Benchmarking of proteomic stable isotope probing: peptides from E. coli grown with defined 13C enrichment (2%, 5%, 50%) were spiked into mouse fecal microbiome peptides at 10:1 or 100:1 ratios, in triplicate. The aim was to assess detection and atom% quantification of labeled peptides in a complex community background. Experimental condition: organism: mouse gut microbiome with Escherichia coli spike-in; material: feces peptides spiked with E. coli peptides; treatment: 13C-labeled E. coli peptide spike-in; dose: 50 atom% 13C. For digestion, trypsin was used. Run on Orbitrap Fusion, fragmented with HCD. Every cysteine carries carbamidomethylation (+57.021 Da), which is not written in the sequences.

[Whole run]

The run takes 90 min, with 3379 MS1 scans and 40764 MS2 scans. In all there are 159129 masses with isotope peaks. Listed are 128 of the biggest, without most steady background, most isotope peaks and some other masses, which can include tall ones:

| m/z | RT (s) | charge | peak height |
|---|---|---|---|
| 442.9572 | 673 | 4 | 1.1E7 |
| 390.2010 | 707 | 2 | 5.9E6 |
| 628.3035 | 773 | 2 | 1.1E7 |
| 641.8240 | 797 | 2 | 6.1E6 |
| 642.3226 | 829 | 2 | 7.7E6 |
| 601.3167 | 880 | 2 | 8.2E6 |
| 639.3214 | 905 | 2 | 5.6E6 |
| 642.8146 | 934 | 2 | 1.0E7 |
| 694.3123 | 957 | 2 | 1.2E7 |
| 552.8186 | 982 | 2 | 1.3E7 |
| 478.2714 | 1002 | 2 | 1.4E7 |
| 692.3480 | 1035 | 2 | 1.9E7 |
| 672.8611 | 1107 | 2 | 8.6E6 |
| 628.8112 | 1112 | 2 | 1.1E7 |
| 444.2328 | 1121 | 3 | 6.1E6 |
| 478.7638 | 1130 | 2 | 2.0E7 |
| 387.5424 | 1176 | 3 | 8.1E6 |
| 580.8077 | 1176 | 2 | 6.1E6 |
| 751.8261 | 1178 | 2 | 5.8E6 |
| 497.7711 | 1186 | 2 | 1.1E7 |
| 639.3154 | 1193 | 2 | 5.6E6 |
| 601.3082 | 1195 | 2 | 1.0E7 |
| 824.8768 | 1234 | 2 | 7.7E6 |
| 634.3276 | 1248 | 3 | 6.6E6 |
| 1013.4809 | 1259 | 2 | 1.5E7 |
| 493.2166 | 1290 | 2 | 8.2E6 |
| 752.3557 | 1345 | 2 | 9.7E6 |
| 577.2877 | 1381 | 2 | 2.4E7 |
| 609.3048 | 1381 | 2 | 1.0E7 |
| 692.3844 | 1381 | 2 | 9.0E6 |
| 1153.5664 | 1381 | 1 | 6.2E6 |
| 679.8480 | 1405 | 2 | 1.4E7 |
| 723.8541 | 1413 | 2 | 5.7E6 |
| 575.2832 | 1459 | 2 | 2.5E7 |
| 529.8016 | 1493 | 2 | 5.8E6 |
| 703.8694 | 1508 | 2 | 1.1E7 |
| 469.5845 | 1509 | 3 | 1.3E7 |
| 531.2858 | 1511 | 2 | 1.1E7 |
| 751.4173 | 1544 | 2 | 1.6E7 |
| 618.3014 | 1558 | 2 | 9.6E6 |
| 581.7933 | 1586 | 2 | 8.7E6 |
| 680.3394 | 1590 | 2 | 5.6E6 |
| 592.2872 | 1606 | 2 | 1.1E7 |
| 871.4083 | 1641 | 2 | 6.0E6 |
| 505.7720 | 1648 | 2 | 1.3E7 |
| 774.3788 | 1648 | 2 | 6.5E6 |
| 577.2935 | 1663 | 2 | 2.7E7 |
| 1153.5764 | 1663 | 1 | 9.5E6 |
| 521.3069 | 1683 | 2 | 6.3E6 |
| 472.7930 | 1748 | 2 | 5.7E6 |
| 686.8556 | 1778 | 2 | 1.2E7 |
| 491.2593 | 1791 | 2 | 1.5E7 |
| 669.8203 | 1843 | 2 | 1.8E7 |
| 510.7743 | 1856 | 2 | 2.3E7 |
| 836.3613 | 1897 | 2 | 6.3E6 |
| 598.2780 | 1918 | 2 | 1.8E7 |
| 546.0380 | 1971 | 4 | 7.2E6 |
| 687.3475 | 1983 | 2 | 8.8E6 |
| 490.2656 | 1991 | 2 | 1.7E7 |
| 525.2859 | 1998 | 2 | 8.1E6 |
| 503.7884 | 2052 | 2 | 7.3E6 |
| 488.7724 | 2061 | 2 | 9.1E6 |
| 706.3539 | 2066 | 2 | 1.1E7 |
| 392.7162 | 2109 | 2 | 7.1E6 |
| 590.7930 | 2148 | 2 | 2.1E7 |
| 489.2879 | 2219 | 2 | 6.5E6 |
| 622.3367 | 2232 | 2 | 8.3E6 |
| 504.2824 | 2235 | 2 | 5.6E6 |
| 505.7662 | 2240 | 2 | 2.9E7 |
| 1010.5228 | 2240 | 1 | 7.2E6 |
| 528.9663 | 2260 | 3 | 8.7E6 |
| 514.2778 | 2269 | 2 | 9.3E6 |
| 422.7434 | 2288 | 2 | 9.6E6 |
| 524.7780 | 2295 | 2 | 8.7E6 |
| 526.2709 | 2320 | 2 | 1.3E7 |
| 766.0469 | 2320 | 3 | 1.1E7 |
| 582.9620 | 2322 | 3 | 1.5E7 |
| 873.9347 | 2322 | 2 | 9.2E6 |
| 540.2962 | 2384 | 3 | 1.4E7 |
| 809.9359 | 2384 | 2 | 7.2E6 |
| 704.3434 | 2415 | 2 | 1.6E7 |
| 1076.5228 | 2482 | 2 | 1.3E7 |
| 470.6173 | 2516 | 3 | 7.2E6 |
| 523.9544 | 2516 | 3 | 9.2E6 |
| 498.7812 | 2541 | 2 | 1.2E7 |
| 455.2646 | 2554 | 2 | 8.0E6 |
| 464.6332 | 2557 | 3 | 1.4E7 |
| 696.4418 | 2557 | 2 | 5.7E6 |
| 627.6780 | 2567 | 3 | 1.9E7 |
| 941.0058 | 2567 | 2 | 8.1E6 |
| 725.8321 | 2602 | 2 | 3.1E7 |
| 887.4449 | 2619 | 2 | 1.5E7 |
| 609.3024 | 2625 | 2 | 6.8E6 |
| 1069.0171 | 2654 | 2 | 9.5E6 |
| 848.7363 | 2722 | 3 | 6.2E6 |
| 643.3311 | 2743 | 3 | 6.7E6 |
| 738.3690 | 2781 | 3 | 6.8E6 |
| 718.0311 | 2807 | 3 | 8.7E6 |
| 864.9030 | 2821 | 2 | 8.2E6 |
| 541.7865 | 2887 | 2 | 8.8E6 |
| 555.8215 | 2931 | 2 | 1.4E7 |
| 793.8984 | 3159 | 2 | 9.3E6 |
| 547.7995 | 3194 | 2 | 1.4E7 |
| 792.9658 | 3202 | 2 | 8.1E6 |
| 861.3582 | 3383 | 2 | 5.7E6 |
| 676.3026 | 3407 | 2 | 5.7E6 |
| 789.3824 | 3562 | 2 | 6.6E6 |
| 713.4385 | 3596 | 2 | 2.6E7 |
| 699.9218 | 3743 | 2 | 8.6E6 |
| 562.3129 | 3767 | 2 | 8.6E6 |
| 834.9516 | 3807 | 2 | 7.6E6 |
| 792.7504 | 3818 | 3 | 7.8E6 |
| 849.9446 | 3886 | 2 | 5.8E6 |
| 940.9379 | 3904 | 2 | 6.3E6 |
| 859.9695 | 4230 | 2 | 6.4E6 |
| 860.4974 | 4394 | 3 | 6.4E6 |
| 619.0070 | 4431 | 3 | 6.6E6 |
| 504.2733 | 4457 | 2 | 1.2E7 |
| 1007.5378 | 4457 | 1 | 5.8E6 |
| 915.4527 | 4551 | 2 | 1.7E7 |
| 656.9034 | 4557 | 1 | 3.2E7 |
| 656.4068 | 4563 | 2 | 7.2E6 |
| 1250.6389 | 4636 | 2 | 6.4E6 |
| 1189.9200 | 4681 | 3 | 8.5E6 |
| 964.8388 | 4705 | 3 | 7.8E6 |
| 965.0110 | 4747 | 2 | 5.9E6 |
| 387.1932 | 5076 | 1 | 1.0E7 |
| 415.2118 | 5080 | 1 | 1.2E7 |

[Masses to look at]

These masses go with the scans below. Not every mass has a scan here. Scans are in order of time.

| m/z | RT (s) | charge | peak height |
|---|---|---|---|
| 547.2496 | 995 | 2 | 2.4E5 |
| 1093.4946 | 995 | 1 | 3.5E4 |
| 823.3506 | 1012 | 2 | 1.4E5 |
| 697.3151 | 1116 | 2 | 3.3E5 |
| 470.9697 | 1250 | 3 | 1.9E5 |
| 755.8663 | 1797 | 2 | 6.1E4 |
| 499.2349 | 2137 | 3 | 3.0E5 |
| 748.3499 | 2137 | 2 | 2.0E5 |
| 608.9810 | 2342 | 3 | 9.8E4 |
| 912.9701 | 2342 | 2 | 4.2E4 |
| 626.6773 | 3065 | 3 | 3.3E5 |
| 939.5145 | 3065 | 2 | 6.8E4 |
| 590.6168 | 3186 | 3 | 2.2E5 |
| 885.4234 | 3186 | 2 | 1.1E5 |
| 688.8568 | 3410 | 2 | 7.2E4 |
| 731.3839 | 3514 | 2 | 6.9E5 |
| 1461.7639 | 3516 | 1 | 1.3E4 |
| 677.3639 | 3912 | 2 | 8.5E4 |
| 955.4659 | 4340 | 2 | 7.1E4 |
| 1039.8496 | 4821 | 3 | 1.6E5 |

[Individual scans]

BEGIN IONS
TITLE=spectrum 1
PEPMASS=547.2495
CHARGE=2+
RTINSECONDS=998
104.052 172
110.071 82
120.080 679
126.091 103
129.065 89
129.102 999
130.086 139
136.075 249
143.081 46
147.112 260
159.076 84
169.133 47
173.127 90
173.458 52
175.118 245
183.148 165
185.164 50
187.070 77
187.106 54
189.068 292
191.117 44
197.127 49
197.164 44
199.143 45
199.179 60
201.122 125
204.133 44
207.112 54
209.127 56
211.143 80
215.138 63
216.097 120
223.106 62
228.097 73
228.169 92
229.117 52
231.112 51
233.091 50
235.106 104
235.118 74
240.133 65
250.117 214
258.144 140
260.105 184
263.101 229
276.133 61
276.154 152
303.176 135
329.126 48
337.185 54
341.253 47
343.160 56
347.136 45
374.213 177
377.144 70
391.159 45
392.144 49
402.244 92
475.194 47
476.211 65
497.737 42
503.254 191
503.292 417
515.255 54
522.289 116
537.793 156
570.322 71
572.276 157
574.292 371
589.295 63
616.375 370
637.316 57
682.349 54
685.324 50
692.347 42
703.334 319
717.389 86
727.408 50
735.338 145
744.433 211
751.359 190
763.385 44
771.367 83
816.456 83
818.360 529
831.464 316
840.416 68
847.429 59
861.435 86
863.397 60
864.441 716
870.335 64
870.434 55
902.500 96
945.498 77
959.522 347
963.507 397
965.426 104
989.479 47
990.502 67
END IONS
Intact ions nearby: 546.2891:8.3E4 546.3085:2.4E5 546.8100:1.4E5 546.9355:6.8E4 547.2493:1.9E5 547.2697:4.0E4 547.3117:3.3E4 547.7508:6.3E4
Top hit: GAFDEAEAQR (99%)
Peak labels:
175.118  y1
303.176  y2
374.213  y3
503.254  y4
574.292  y5
703.334  y6
818.360  y7
965.426  y8
129.065  b2
276.133  b3
391.159  b4
685.324  y6-H2O
392.144  internal-FDE
120.080  imm. F
Likely co-fragmented peptide: KVINDFVEK [z=2] - y1 147.112, b2 228.169, y2 276.154, b3 341.253, y4 522.289, b5 570.322, y5 637.316, b6 717.389, y6 751.359, b7 816.456, y7 864.441, b8 945.498, y8 963.507

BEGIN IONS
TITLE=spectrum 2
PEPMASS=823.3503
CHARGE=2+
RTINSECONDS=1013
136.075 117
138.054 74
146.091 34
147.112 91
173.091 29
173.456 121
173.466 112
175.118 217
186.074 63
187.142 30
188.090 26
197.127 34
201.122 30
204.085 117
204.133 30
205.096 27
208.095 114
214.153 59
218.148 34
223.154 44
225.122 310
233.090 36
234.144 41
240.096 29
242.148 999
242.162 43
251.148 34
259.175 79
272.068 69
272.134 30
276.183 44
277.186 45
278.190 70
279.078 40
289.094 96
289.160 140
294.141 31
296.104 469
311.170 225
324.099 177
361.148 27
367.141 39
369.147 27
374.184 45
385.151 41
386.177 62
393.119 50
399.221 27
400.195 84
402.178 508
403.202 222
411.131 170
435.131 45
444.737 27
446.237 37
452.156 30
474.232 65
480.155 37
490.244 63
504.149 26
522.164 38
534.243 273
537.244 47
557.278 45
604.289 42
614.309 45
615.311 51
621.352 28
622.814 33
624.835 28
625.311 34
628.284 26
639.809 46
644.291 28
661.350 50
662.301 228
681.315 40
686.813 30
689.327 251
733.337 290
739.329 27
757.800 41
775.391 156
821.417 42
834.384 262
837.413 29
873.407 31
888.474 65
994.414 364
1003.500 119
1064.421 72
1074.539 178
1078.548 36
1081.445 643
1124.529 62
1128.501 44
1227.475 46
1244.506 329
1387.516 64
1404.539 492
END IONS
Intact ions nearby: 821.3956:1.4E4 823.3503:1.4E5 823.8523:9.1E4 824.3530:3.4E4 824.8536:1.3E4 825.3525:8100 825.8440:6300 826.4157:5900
Top hit: LQCYSCTAQMNNR (99%)
Peak labels:
175.118  y1
289.160  y2
403.202  y3
534.243  y4
662.301  y5
733.337  y6
834.384  y7
994.414  y8
1081.445  y9
1244.506  y10
1404.539  y11
242.148  b2
402.178  b3
272.134  y2-NH3
386.177  y3-NH3
1064.421  y9-NH3
1227.475  y10-NH3
1387.516  y11-NH3
757.800  y12-H2O 2+
225.122  b2-NH3
385.151  b3-NH3
214.153  a2
374.184  a3
173.091  internal-TA
289.094  internal-QC
296.104  internal-CY-CO
324.099  internal-CY
393.119  internal-CYS-H2O
411.131  internal-CYS
452.156  internal-QCY
136.075  imm. Y

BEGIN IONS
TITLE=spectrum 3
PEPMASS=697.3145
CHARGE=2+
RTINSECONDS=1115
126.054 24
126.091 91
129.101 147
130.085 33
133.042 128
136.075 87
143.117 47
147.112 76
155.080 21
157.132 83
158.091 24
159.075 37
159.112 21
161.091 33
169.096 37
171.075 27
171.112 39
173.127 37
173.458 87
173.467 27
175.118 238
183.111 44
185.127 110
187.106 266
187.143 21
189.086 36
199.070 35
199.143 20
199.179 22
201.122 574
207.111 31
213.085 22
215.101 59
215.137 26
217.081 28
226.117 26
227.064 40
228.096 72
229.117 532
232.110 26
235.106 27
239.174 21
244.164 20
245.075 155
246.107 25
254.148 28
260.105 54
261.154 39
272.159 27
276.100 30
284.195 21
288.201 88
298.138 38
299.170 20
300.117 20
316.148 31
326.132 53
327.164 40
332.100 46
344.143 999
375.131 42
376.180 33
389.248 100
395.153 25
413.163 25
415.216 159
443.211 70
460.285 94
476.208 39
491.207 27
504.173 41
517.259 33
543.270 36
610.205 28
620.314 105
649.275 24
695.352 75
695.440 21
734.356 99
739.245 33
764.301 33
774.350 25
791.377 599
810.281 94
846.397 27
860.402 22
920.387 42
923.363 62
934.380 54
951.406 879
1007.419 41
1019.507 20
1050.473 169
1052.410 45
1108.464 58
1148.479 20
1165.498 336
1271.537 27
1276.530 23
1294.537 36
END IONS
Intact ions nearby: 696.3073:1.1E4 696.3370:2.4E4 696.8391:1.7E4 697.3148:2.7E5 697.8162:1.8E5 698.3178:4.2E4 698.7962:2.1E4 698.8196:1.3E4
Top hit: VEDVCGNCATLR (99%)
Peak labels:
175.118  y1
288.201  y2
389.248  y3
460.285  y4
620.314  y5
734.356  y6
791.377  y7
951.406  y8
476.208  y8 2+
1050.473  y9
1165.498  y10
1294.537  y11
229.117  b2
344.143  b3
443.211  b4
158.091  y1-NH3
774.350  y7-NH3
934.380  y8-NH3
1148.479  y10-NH3
1276.530  y11-H2O
326.132  b3-H2O
201.122  a2
316.148  a3
415.216  a4
187.106  internal-DV-CO
187.143  internal-TL-CO
215.101  internal-DV
215.137  internal-TL
217.081  internal-ED-CO
227.064  internal-ED-H2O
232.110  internal-VC-CO
245.075  internal-ED
260.105  internal-VC
332.100  internal-CGN
375.131  internal-DVC
504.173  internal-EDVC
133.042  imm. C(cam)

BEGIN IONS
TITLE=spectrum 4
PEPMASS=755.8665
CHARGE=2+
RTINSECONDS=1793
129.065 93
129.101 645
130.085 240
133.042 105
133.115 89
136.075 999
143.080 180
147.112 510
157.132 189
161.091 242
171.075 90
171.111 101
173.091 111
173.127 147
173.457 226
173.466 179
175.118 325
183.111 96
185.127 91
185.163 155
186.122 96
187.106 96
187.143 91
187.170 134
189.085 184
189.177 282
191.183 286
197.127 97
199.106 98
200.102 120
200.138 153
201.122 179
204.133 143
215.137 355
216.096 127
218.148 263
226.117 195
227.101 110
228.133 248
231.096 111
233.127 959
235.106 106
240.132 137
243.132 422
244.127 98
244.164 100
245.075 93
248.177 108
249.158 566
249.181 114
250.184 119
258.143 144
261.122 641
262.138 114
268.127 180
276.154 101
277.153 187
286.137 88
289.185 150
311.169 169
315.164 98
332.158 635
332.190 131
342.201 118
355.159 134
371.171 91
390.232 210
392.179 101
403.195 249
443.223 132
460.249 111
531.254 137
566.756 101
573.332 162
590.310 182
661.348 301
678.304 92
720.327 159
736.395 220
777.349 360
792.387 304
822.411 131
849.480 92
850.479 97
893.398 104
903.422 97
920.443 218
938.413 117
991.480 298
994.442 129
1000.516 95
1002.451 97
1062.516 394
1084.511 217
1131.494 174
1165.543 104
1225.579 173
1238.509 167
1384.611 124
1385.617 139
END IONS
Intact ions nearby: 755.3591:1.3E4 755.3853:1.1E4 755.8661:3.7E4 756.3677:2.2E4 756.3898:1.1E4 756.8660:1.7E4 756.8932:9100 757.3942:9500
Top hit: STPYAAQMAAETAAK (99%)
Peak labels:
147.112  y1
218.148  y2
289.185  y3
390.232  y4
590.310  y6
661.348  y7
792.387  y8
920.443  y9
991.480  y10
1062.516  y11
1225.579  y12
189.085  b2
286.137  b3
129.101  y1-H2O
130.085  y1-NH3
200.138  y2-H2O
201.122  y2-NH3
903.422  y9-NH3
171.075  b2-H2O
268.127  b3-H2O
161.091  a2
258.143  a3
226.117  internal-TAA-H2O
244.127  internal-TAA
332.158  internal-PYA
403.195  internal-PYAA
531.254  internal-PYAAQ
136.075  imm. Y

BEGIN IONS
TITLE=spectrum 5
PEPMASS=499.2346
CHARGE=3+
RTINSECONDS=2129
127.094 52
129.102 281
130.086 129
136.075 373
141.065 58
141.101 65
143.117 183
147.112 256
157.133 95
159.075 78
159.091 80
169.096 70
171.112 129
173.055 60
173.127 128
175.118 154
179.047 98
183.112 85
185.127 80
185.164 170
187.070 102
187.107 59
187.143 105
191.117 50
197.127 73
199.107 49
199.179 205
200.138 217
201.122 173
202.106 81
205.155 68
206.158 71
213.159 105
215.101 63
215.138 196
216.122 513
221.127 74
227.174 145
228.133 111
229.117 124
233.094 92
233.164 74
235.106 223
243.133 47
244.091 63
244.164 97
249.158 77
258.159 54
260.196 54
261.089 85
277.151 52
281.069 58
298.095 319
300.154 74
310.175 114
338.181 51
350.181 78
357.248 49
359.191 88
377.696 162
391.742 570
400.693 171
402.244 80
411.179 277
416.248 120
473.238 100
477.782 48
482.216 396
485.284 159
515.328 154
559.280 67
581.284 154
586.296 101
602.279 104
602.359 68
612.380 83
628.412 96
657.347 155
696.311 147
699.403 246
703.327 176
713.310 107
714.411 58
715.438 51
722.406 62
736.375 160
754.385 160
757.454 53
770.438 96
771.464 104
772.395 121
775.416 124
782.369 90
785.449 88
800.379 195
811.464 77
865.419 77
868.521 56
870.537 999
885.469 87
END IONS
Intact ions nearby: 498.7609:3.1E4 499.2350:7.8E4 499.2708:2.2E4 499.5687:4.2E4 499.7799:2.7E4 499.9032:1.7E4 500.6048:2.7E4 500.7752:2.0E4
Top hit: CHLAVDPTEYYK (99%)
Peak labels:
147.112  y1
310.175  y2
473.238  y3
602.279  y4
703.327  y5
800.379  y6
400.693  y6 2+
298.095  b2
411.179  b3
482.216  b4
581.284  b5
696.311  b6
129.102  y1-H2O
130.086  y1-NH3
782.369  y6-H2O
136.075  imm. Y

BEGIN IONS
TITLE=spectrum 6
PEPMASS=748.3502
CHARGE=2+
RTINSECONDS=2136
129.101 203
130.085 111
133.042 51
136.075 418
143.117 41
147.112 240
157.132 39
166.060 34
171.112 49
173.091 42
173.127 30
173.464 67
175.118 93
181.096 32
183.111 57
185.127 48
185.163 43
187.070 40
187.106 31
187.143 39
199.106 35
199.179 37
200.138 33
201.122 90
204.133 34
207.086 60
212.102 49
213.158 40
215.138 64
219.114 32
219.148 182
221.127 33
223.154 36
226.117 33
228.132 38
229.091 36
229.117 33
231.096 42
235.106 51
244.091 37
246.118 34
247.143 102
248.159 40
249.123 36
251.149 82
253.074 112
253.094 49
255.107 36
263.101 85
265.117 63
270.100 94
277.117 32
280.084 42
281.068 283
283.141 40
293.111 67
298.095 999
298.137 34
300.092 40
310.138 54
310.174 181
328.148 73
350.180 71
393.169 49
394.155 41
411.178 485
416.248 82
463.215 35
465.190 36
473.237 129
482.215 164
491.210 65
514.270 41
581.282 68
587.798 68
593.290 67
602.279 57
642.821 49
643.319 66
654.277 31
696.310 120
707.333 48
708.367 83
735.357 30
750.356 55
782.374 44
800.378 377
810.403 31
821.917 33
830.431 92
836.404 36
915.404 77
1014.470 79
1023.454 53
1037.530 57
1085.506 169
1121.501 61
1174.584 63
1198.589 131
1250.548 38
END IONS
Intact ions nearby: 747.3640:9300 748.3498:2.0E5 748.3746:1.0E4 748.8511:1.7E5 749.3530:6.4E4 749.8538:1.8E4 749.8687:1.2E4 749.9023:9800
The same neutral mass as scan 5, in a different charge state and at about the same time. Shared peaks include that scan's b4, b5, b6, y1, y2, y3, y4 and y6.
Top hit: CHLAVDPTEYYK (99%)
Peak labels:
147.112  y1
310.174  y2
473.237  y3
602.279  y4
800.378  y6
915.404  y7
1014.470  y8
1085.506  y9
1198.589  y10
298.095  b2
411.178  b3
482.215  b4
581.282  b5
696.310  b6
1023.454  b9
129.101  y1-H2O
130.085  y1-NH3
782.374  y6-H2O
280.084  b2-H2O
393.169  b3-H2O
133.042  a1
270.100  a2
143.117  internal-AV-CO
157.132  internal-LA-CO
171.112  internal-AV
181.096  internal-PT-H2O
185.127  internal-LA
199.106  internal-PT
223.154  internal-HL-CO
231.096  internal-TE
251.149  internal-HL
265.117  internal-EY-CO
293.111  internal-EY
310.138  internal-PTE-H2O
328.148  internal-PTE
491.210  internal-PTEY
654.277  internal-PTEYY
136.075  imm. Y

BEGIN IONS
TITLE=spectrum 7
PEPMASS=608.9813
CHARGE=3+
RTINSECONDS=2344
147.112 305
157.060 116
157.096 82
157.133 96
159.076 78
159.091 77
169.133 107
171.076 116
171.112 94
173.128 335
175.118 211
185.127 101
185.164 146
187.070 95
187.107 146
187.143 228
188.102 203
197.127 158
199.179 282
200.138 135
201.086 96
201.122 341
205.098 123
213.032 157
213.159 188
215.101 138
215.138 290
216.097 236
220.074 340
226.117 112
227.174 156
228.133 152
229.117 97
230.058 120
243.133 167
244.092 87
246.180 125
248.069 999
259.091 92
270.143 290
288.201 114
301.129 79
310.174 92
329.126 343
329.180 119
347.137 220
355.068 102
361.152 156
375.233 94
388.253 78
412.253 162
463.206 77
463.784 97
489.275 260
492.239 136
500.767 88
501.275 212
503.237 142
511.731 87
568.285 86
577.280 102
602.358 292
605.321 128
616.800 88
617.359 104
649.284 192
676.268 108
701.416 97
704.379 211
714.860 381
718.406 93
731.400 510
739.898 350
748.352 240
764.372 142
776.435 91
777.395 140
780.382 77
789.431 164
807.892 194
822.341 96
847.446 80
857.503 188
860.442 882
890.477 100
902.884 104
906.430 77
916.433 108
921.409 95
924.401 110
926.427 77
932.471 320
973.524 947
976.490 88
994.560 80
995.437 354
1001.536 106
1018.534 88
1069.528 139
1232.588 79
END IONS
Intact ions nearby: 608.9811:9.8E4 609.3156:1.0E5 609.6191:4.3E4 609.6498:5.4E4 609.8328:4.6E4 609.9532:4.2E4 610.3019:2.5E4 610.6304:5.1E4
Top hit: CSVAGLDQHGVLAEAAVK (99%)
Peak labels:
147.112  y1
246.180  y2
388.253  y4
701.416  y7
857.503  y9
994.560  y10
704.379  y14 2+
739.898  y15 2+
789.431  y16 2+
248.069  b2
347.137  b3
489.275  y10-NH3 2+
230.058  b2-H2O
329.126  b3-H2O
220.074  a2
228.133  internal-VAG

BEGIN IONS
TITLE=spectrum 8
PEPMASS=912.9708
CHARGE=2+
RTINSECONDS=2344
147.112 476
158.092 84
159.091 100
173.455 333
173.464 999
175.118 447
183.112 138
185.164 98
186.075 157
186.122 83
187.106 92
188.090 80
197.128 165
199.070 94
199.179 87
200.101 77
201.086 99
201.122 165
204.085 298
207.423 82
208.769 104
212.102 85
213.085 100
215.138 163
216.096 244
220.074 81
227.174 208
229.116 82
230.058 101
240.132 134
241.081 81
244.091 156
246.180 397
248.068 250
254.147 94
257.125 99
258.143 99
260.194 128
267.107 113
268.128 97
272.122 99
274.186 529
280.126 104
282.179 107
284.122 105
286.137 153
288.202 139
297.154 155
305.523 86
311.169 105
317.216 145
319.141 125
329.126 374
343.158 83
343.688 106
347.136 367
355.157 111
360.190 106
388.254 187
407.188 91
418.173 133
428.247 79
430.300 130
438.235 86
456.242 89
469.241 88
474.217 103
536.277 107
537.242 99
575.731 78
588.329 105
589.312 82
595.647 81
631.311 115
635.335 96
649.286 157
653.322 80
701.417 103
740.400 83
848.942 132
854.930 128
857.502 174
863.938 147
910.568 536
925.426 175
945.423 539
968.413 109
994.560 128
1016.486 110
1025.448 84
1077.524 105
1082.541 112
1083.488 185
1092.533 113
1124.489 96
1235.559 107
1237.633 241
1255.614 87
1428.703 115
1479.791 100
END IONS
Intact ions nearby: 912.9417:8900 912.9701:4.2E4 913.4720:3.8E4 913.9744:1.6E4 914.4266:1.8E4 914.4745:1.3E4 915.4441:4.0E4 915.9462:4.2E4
The same neutral mass as scan 7, at another charge and at about the same time. Recurring here: scan 7's b2, b3, y1, y2, y4, y7, y9 and y10.
Top hit: CSVAGLDQHGVLAEAAVK (99%)
Peak labels:
147.112  y1
246.180  y2
317.216  y3
388.254  y4
588.329  y6
701.417  y7
857.502  y9
994.560  y10
1237.633  y12
248.068  b2
347.136  b3
418.173  b4
968.413  b9
1025.448  b10
230.058  b2-H2O
329.126  b3-H2O
220.074  a2
319.141  a3
240.132  internal-SVA-H2O
258.143  internal-SVA
272.122  internal-AEA
286.137  internal-GLD
343.158  internal-AEAA

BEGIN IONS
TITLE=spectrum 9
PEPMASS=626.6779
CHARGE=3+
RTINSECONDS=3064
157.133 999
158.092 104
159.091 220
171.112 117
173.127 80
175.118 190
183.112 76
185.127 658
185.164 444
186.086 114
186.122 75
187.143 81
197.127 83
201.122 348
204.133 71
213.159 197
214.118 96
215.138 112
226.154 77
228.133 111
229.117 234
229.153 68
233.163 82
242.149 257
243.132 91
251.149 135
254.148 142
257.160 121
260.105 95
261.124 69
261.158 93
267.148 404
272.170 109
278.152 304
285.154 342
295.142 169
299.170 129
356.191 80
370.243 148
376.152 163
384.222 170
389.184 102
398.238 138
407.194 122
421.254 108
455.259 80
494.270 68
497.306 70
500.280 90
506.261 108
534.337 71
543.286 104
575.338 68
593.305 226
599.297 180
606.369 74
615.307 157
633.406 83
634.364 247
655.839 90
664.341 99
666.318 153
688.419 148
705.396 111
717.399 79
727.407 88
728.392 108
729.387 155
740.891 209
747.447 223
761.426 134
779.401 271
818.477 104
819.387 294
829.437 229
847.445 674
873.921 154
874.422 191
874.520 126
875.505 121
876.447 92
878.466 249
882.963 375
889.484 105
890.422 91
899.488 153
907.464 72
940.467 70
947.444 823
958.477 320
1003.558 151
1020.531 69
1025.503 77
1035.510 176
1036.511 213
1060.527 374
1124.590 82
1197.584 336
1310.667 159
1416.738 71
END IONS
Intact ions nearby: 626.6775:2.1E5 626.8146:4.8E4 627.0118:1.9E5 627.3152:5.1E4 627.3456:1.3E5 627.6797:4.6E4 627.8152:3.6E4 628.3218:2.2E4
Top hit: LAGGVAVLHIGAPSEVEMK (99%)
Peak labels:
278.152  y2
407.194  y3
506.261  y4
819.387  y7
890.422  y8
947.444  y9
1060.527  y10
1197.584  y11
599.297  y11 2+
1310.667  y12
655.839  y12 2+
740.891  y14 2+
847.445  y17 2+
882.963  y18 2+
185.127  b2
242.149  b3
299.170  b4
398.238  b5
818.477  b9
261.124  y2-NH3
389.184  y3-H2O
727.407  b16-H2O 2+
157.133  a2
370.243  a5
186.086  internal-AGG
214.118  internal-GGV
228.133  internal-GVA
285.154  internal-AGGV
421.254  internal-AVLH

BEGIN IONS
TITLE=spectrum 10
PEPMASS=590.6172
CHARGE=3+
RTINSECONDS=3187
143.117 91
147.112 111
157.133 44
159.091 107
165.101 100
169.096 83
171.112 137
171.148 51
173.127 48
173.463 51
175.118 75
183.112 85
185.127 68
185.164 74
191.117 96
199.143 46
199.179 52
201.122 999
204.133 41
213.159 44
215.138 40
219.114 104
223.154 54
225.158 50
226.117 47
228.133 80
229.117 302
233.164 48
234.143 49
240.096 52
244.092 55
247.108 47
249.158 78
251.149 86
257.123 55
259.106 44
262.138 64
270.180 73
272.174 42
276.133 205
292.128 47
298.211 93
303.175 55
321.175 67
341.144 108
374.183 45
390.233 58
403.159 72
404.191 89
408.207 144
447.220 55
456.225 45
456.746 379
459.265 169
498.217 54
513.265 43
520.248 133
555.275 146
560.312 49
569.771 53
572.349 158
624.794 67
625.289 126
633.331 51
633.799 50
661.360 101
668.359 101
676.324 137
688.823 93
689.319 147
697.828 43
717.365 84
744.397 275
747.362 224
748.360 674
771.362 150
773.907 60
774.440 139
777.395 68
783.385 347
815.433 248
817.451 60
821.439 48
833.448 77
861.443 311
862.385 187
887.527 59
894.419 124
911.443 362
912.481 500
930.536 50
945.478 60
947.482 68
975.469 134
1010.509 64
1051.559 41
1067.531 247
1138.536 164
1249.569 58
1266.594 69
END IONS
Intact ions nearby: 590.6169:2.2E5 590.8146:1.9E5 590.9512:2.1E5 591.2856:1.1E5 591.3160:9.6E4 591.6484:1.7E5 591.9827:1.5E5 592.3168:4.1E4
Top hit: DLFQQYLDAGNDKDK (99%)
Peak labels:
147.112  y1
262.138  y2
390.233  y3
676.324  y6
747.362  y7
374.183  y7 2+
862.385  y8
975.469  y9
1138.536  y10
569.771  y10 2+
1266.594  y11
633.799  y11 2+
697.828  y12 2+
771.362  y13 2+
229.117  b2
1249.569  y11-NH3
624.794  y11-H2O 2+
625.289  y11-NH3 2+
688.823  y12-H2O 2+
689.319  y12-NH3 2+
201.122  a2
244.092  internal-DAG
404.191  internal-FQQ

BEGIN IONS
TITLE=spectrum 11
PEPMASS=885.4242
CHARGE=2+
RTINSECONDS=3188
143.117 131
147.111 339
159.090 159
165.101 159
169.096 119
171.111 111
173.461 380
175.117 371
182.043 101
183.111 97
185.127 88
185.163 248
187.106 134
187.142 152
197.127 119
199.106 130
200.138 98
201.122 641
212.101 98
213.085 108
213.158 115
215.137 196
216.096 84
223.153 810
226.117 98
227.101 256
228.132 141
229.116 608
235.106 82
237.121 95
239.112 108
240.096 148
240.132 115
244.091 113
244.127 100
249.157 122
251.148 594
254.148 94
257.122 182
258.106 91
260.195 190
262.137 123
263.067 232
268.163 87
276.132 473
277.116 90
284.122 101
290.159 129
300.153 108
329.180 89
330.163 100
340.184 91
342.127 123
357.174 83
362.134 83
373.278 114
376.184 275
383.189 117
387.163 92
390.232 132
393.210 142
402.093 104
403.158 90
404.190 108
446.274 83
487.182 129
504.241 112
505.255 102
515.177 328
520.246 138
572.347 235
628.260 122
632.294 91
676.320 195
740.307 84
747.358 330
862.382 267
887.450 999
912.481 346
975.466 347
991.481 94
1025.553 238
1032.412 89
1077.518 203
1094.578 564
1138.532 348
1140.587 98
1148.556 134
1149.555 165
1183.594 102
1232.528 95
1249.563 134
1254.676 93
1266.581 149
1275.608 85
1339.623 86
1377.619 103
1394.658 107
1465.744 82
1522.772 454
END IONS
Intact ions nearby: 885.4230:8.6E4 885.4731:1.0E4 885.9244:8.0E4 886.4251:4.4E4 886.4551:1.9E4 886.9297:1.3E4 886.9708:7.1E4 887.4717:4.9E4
The same neutral mass as scan 10, in a different charge state and at about the same time. Shared peaks include scan 10's y2, y3, y6, y7, y8, y9, y10 and y11.
Top hit: DLFQQYLDAGNDKDK (99%)
Peak labels:
147.111  y1
262.137  y2
390.232  y3
505.255  y4
676.320  y6
747.358  y7
862.382  y8
975.466  y9
1138.532  y10
1266.581  y11
229.116  b2
376.184  b3
504.241  b4
632.294  b5
244.127  y2-H2O
1249.563  y11-NH3
1377.619  y12-NH3
201.122  a2
244.091  internal-DAG
300.153  internal-LDA
357.174  internal-LDAG
404.190  internal-FQQ

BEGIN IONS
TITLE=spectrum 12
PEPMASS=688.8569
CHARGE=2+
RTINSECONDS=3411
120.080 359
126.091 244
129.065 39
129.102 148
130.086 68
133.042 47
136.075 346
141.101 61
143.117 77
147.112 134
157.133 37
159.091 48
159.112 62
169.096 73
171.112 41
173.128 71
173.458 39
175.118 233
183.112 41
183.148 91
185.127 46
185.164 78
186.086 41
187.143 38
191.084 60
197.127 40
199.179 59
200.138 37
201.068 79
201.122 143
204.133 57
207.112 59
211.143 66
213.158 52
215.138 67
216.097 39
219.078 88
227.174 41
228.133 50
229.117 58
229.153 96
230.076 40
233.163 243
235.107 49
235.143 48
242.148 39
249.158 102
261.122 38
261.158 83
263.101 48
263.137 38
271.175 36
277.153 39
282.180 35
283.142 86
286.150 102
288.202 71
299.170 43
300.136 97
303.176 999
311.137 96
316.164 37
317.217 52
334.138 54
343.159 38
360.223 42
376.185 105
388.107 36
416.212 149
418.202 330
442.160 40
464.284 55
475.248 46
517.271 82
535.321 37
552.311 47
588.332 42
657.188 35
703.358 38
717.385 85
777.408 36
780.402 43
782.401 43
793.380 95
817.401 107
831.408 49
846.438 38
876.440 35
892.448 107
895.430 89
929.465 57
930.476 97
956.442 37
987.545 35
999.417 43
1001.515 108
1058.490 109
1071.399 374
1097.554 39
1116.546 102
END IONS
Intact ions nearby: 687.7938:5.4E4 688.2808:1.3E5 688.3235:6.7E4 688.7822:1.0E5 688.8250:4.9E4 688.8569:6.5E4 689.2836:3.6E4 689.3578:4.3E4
Top hit: IFDALNDIDNVK (99%)
Peak labels:
147.112  y1
360.223  y3
475.248  y4
588.332  y5
703.358  y6
817.401  y7
930.476  y8
1001.515  y9
1116.546  y10
261.158  b2
376.185  b3
129.102  y1-H2O
130.086  y1-NH3
229.153  y2-NH3
233.163  a2
120.080  imm. F

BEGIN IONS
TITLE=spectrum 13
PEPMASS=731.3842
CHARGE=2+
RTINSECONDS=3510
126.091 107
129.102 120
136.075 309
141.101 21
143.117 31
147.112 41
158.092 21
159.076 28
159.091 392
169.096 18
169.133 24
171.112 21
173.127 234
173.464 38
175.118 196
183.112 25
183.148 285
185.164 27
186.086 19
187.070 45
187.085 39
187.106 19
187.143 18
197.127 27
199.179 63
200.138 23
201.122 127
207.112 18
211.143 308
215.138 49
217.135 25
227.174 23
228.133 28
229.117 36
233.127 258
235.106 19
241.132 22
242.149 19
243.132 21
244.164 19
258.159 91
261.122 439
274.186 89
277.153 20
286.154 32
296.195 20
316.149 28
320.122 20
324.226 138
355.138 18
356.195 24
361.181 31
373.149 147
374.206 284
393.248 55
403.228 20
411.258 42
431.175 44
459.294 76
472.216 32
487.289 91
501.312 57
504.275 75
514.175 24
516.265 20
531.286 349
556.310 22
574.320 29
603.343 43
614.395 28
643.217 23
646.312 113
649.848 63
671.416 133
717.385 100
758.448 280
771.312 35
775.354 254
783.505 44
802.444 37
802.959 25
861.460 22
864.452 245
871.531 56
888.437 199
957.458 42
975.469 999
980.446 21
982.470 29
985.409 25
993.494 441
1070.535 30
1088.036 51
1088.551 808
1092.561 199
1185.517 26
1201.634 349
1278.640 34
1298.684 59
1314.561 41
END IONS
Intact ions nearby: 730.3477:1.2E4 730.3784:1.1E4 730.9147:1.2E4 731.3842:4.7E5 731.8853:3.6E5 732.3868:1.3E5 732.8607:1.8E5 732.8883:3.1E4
Top hit: YPIISIEDGLGER (99%)
Peak labels:
175.118  y1
361.181  y3
531.286  y5
646.312  y6
775.354  y7
888.437  y8
975.469  y9
1088.551  y10
1201.634  y11
1298.684  y12
649.848  y12 2+
261.122  b2
374.206  b3
487.289  b4
574.320  b5
158.092  y1-NH3
957.458  y9-H2O
1070.535  y10-H2O
356.195  b3-H2O
556.310  b5-H2O
233.127  a2
459.294  a4
143.117  internal-GL-CO
159.076  internal-GE-CO
171.112  internal-GL
173.127  internal-IS-CO
183.112  internal-IS-H2O
183.148  internal-PI-CO
187.070  internal-GE
199.179  internal-II-CO
201.122  internal-IS
211.143  internal-PI
215.138  internal-IE-CO
227.174  internal-II
228.133  internal-GLG
243.132  internal-IE
324.226  internal-PII
411.258  internal-PIIS
136.075  imm. Y

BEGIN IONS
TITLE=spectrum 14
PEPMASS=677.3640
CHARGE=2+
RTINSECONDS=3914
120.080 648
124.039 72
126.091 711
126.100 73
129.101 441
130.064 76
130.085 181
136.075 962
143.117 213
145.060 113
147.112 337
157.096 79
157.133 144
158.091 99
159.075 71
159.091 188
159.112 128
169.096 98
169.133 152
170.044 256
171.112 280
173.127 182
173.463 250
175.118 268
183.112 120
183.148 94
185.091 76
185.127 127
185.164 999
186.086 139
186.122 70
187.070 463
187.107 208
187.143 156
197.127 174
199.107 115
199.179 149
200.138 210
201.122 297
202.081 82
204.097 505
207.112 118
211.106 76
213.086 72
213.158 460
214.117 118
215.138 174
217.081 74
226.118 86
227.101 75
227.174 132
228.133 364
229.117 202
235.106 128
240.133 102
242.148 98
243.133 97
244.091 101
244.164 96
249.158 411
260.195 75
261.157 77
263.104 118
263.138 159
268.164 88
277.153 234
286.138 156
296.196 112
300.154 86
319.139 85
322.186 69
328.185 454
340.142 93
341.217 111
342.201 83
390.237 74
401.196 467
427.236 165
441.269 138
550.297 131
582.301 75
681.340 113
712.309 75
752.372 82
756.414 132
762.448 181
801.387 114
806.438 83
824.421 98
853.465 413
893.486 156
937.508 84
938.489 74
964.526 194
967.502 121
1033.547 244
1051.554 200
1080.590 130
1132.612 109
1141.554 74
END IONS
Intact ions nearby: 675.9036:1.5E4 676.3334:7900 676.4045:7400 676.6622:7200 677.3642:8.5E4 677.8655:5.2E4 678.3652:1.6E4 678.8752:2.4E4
Top hit: VLDLIAHMASVNA (99%)
Peak labels:
204.097  y2
1141.554  y11
213.158  b2
328.185  b3
441.269  b4
762.448  b7
893.486  b8
964.526  b9
1051.554  b10
186.086  y2-H2O
187.070  y2-NH3
286.138  y3-NH3
712.309  y7-NH3
1033.547  b10-H2O
1132.612  b11-H2O
185.164  a2
322.186  internal-IAH
340.142  internal-AHM
342.201  internal-LDL

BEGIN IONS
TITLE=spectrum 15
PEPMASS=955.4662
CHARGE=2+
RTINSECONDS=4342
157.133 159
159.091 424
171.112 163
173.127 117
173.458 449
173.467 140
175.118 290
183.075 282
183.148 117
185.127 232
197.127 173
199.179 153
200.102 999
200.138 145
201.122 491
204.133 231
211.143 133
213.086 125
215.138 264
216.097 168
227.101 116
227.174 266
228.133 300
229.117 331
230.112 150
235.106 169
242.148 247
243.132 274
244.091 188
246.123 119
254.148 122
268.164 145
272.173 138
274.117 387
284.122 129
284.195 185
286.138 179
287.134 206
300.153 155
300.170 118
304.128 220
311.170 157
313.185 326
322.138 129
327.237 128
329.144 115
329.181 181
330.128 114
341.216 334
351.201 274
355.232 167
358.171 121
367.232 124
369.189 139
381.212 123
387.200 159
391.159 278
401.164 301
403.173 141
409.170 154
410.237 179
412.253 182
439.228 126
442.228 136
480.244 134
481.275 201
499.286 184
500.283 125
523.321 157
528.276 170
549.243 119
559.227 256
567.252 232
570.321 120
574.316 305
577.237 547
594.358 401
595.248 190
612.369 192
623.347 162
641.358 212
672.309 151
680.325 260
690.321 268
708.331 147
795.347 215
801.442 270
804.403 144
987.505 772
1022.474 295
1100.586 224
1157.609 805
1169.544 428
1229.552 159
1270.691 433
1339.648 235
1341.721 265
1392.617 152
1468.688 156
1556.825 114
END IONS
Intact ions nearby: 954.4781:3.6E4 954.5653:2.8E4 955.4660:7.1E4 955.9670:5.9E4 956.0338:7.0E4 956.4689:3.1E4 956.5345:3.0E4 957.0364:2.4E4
Top hit: AQIEEGLFNLDAEEFGK (99%)
Peak labels:
204.133  y2
351.201  y3
480.244  y4
680.325  y6
795.347  y7
1022.474  y9
1169.544  y10
1339.648  y12
1468.688  y13
200.102  b2
313.185  b3
442.228  b4
183.075  b2-NH3

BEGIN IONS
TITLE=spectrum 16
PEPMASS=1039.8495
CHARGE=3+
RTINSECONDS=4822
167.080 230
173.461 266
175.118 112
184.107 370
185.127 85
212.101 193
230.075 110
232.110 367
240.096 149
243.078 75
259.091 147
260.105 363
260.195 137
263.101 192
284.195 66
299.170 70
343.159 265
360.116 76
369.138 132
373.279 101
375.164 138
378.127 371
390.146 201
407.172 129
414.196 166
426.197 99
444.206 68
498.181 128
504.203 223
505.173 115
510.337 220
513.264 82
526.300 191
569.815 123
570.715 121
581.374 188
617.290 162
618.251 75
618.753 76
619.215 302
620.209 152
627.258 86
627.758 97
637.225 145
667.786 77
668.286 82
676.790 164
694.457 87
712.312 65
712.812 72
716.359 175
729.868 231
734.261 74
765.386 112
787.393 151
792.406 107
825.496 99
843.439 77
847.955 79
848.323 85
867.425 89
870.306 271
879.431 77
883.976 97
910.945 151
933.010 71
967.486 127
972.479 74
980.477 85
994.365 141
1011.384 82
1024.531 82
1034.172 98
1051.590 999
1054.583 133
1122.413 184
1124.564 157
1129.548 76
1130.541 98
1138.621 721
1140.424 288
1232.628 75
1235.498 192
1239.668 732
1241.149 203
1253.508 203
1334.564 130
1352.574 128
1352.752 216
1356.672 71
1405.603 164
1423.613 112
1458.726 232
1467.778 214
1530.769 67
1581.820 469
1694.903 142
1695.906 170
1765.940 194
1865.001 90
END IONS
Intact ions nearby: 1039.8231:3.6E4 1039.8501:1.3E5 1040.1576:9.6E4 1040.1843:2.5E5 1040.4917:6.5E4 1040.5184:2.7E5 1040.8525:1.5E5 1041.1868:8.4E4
Top hit: QMFDDPNYEIVAINDLTSPEMLAHLLK (99%)
Peak labels:
260.195  y2
373.279  y3
510.337  y4
581.374  y5
694.457  y6
825.496  y7
1051.590  y9
526.300  y9 2+
1138.621  y10
569.815  y10 2+
1239.668  y11
1352.752  y12
1467.778  y13
1581.820  y14
1694.903  y15
847.955  y15 2+
1765.940  y16
1865.001  y17
933.010  y17 2+
1241.149  y22 2+
260.105  b2
407.172  b3
637.225  b5
848.323  b7
1011.384  b8
1140.424  b9
1253.508  b10
1352.574  b11
1423.613  b12
1232.628  y22-NH3 2+
243.078  b2-NH3
390.146  b3-NH3
505.173  b4-NH3
619.215  b5-H2O
1122.413  b9-H2O
1235.498  b10-H2O
1334.564  b11-H2O
1405.603  b12-H2O
232.110  a2
1034.172  parent-NH3 3+
184.107  internal-PN-CO
185.127  internal-AI
212.101  internal-PN
230.075  internal-ND
263.101  internal-FD
284.195  internal-IVA
299.170  internal-AIN
343.159  internal-IND
375.164  internal-PNY
378.127  internal-FDD
414.196  internal-AIND
444.206  internal-NDLT
504.203  internal-PNYE
617.290  internal-PNYEI
716.359  internal-PNYEIV
1695.906  y15 isotope

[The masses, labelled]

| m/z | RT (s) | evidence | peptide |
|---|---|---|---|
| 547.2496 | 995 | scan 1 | GAFDEAEAQR |
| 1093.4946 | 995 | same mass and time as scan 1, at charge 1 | GAFDEAEAQR |
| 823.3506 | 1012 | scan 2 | LQCYSCTAQMNNR |
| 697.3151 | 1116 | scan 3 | VEDVCGNCATLR |
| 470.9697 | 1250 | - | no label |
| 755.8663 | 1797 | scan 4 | STPYAAQMAAETAAK |
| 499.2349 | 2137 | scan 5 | CHLAVDPTEYYK |
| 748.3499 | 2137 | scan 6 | CHLAVDPTEYYK |
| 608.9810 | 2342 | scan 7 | CSVAGLDQHGVLAEAAVK |
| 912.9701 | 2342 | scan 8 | CSVAGLDQHGVLAEAAVK |
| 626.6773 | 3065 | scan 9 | LAGGVAVLHIGAPSEVEMK |
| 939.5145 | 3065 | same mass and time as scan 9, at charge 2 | LAGGVAVLHIGAPSEVEMK |
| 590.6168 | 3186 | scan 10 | DLFQQYLDAGNDKDK |
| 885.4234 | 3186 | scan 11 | DLFQQYLDAGNDKDK |
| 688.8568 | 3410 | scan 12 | IFDALNDIDNVK |
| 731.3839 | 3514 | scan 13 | YPIISIEDGLGER |
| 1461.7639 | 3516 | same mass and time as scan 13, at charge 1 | YPIISIEDGLGER |
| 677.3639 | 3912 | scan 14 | VLDLIAHMASVNA |
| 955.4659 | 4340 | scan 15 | AQIEEGLFNLDAEEFGK |
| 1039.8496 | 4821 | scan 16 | QMFDDPNYEIVAINDLTSPEMLAHLLK |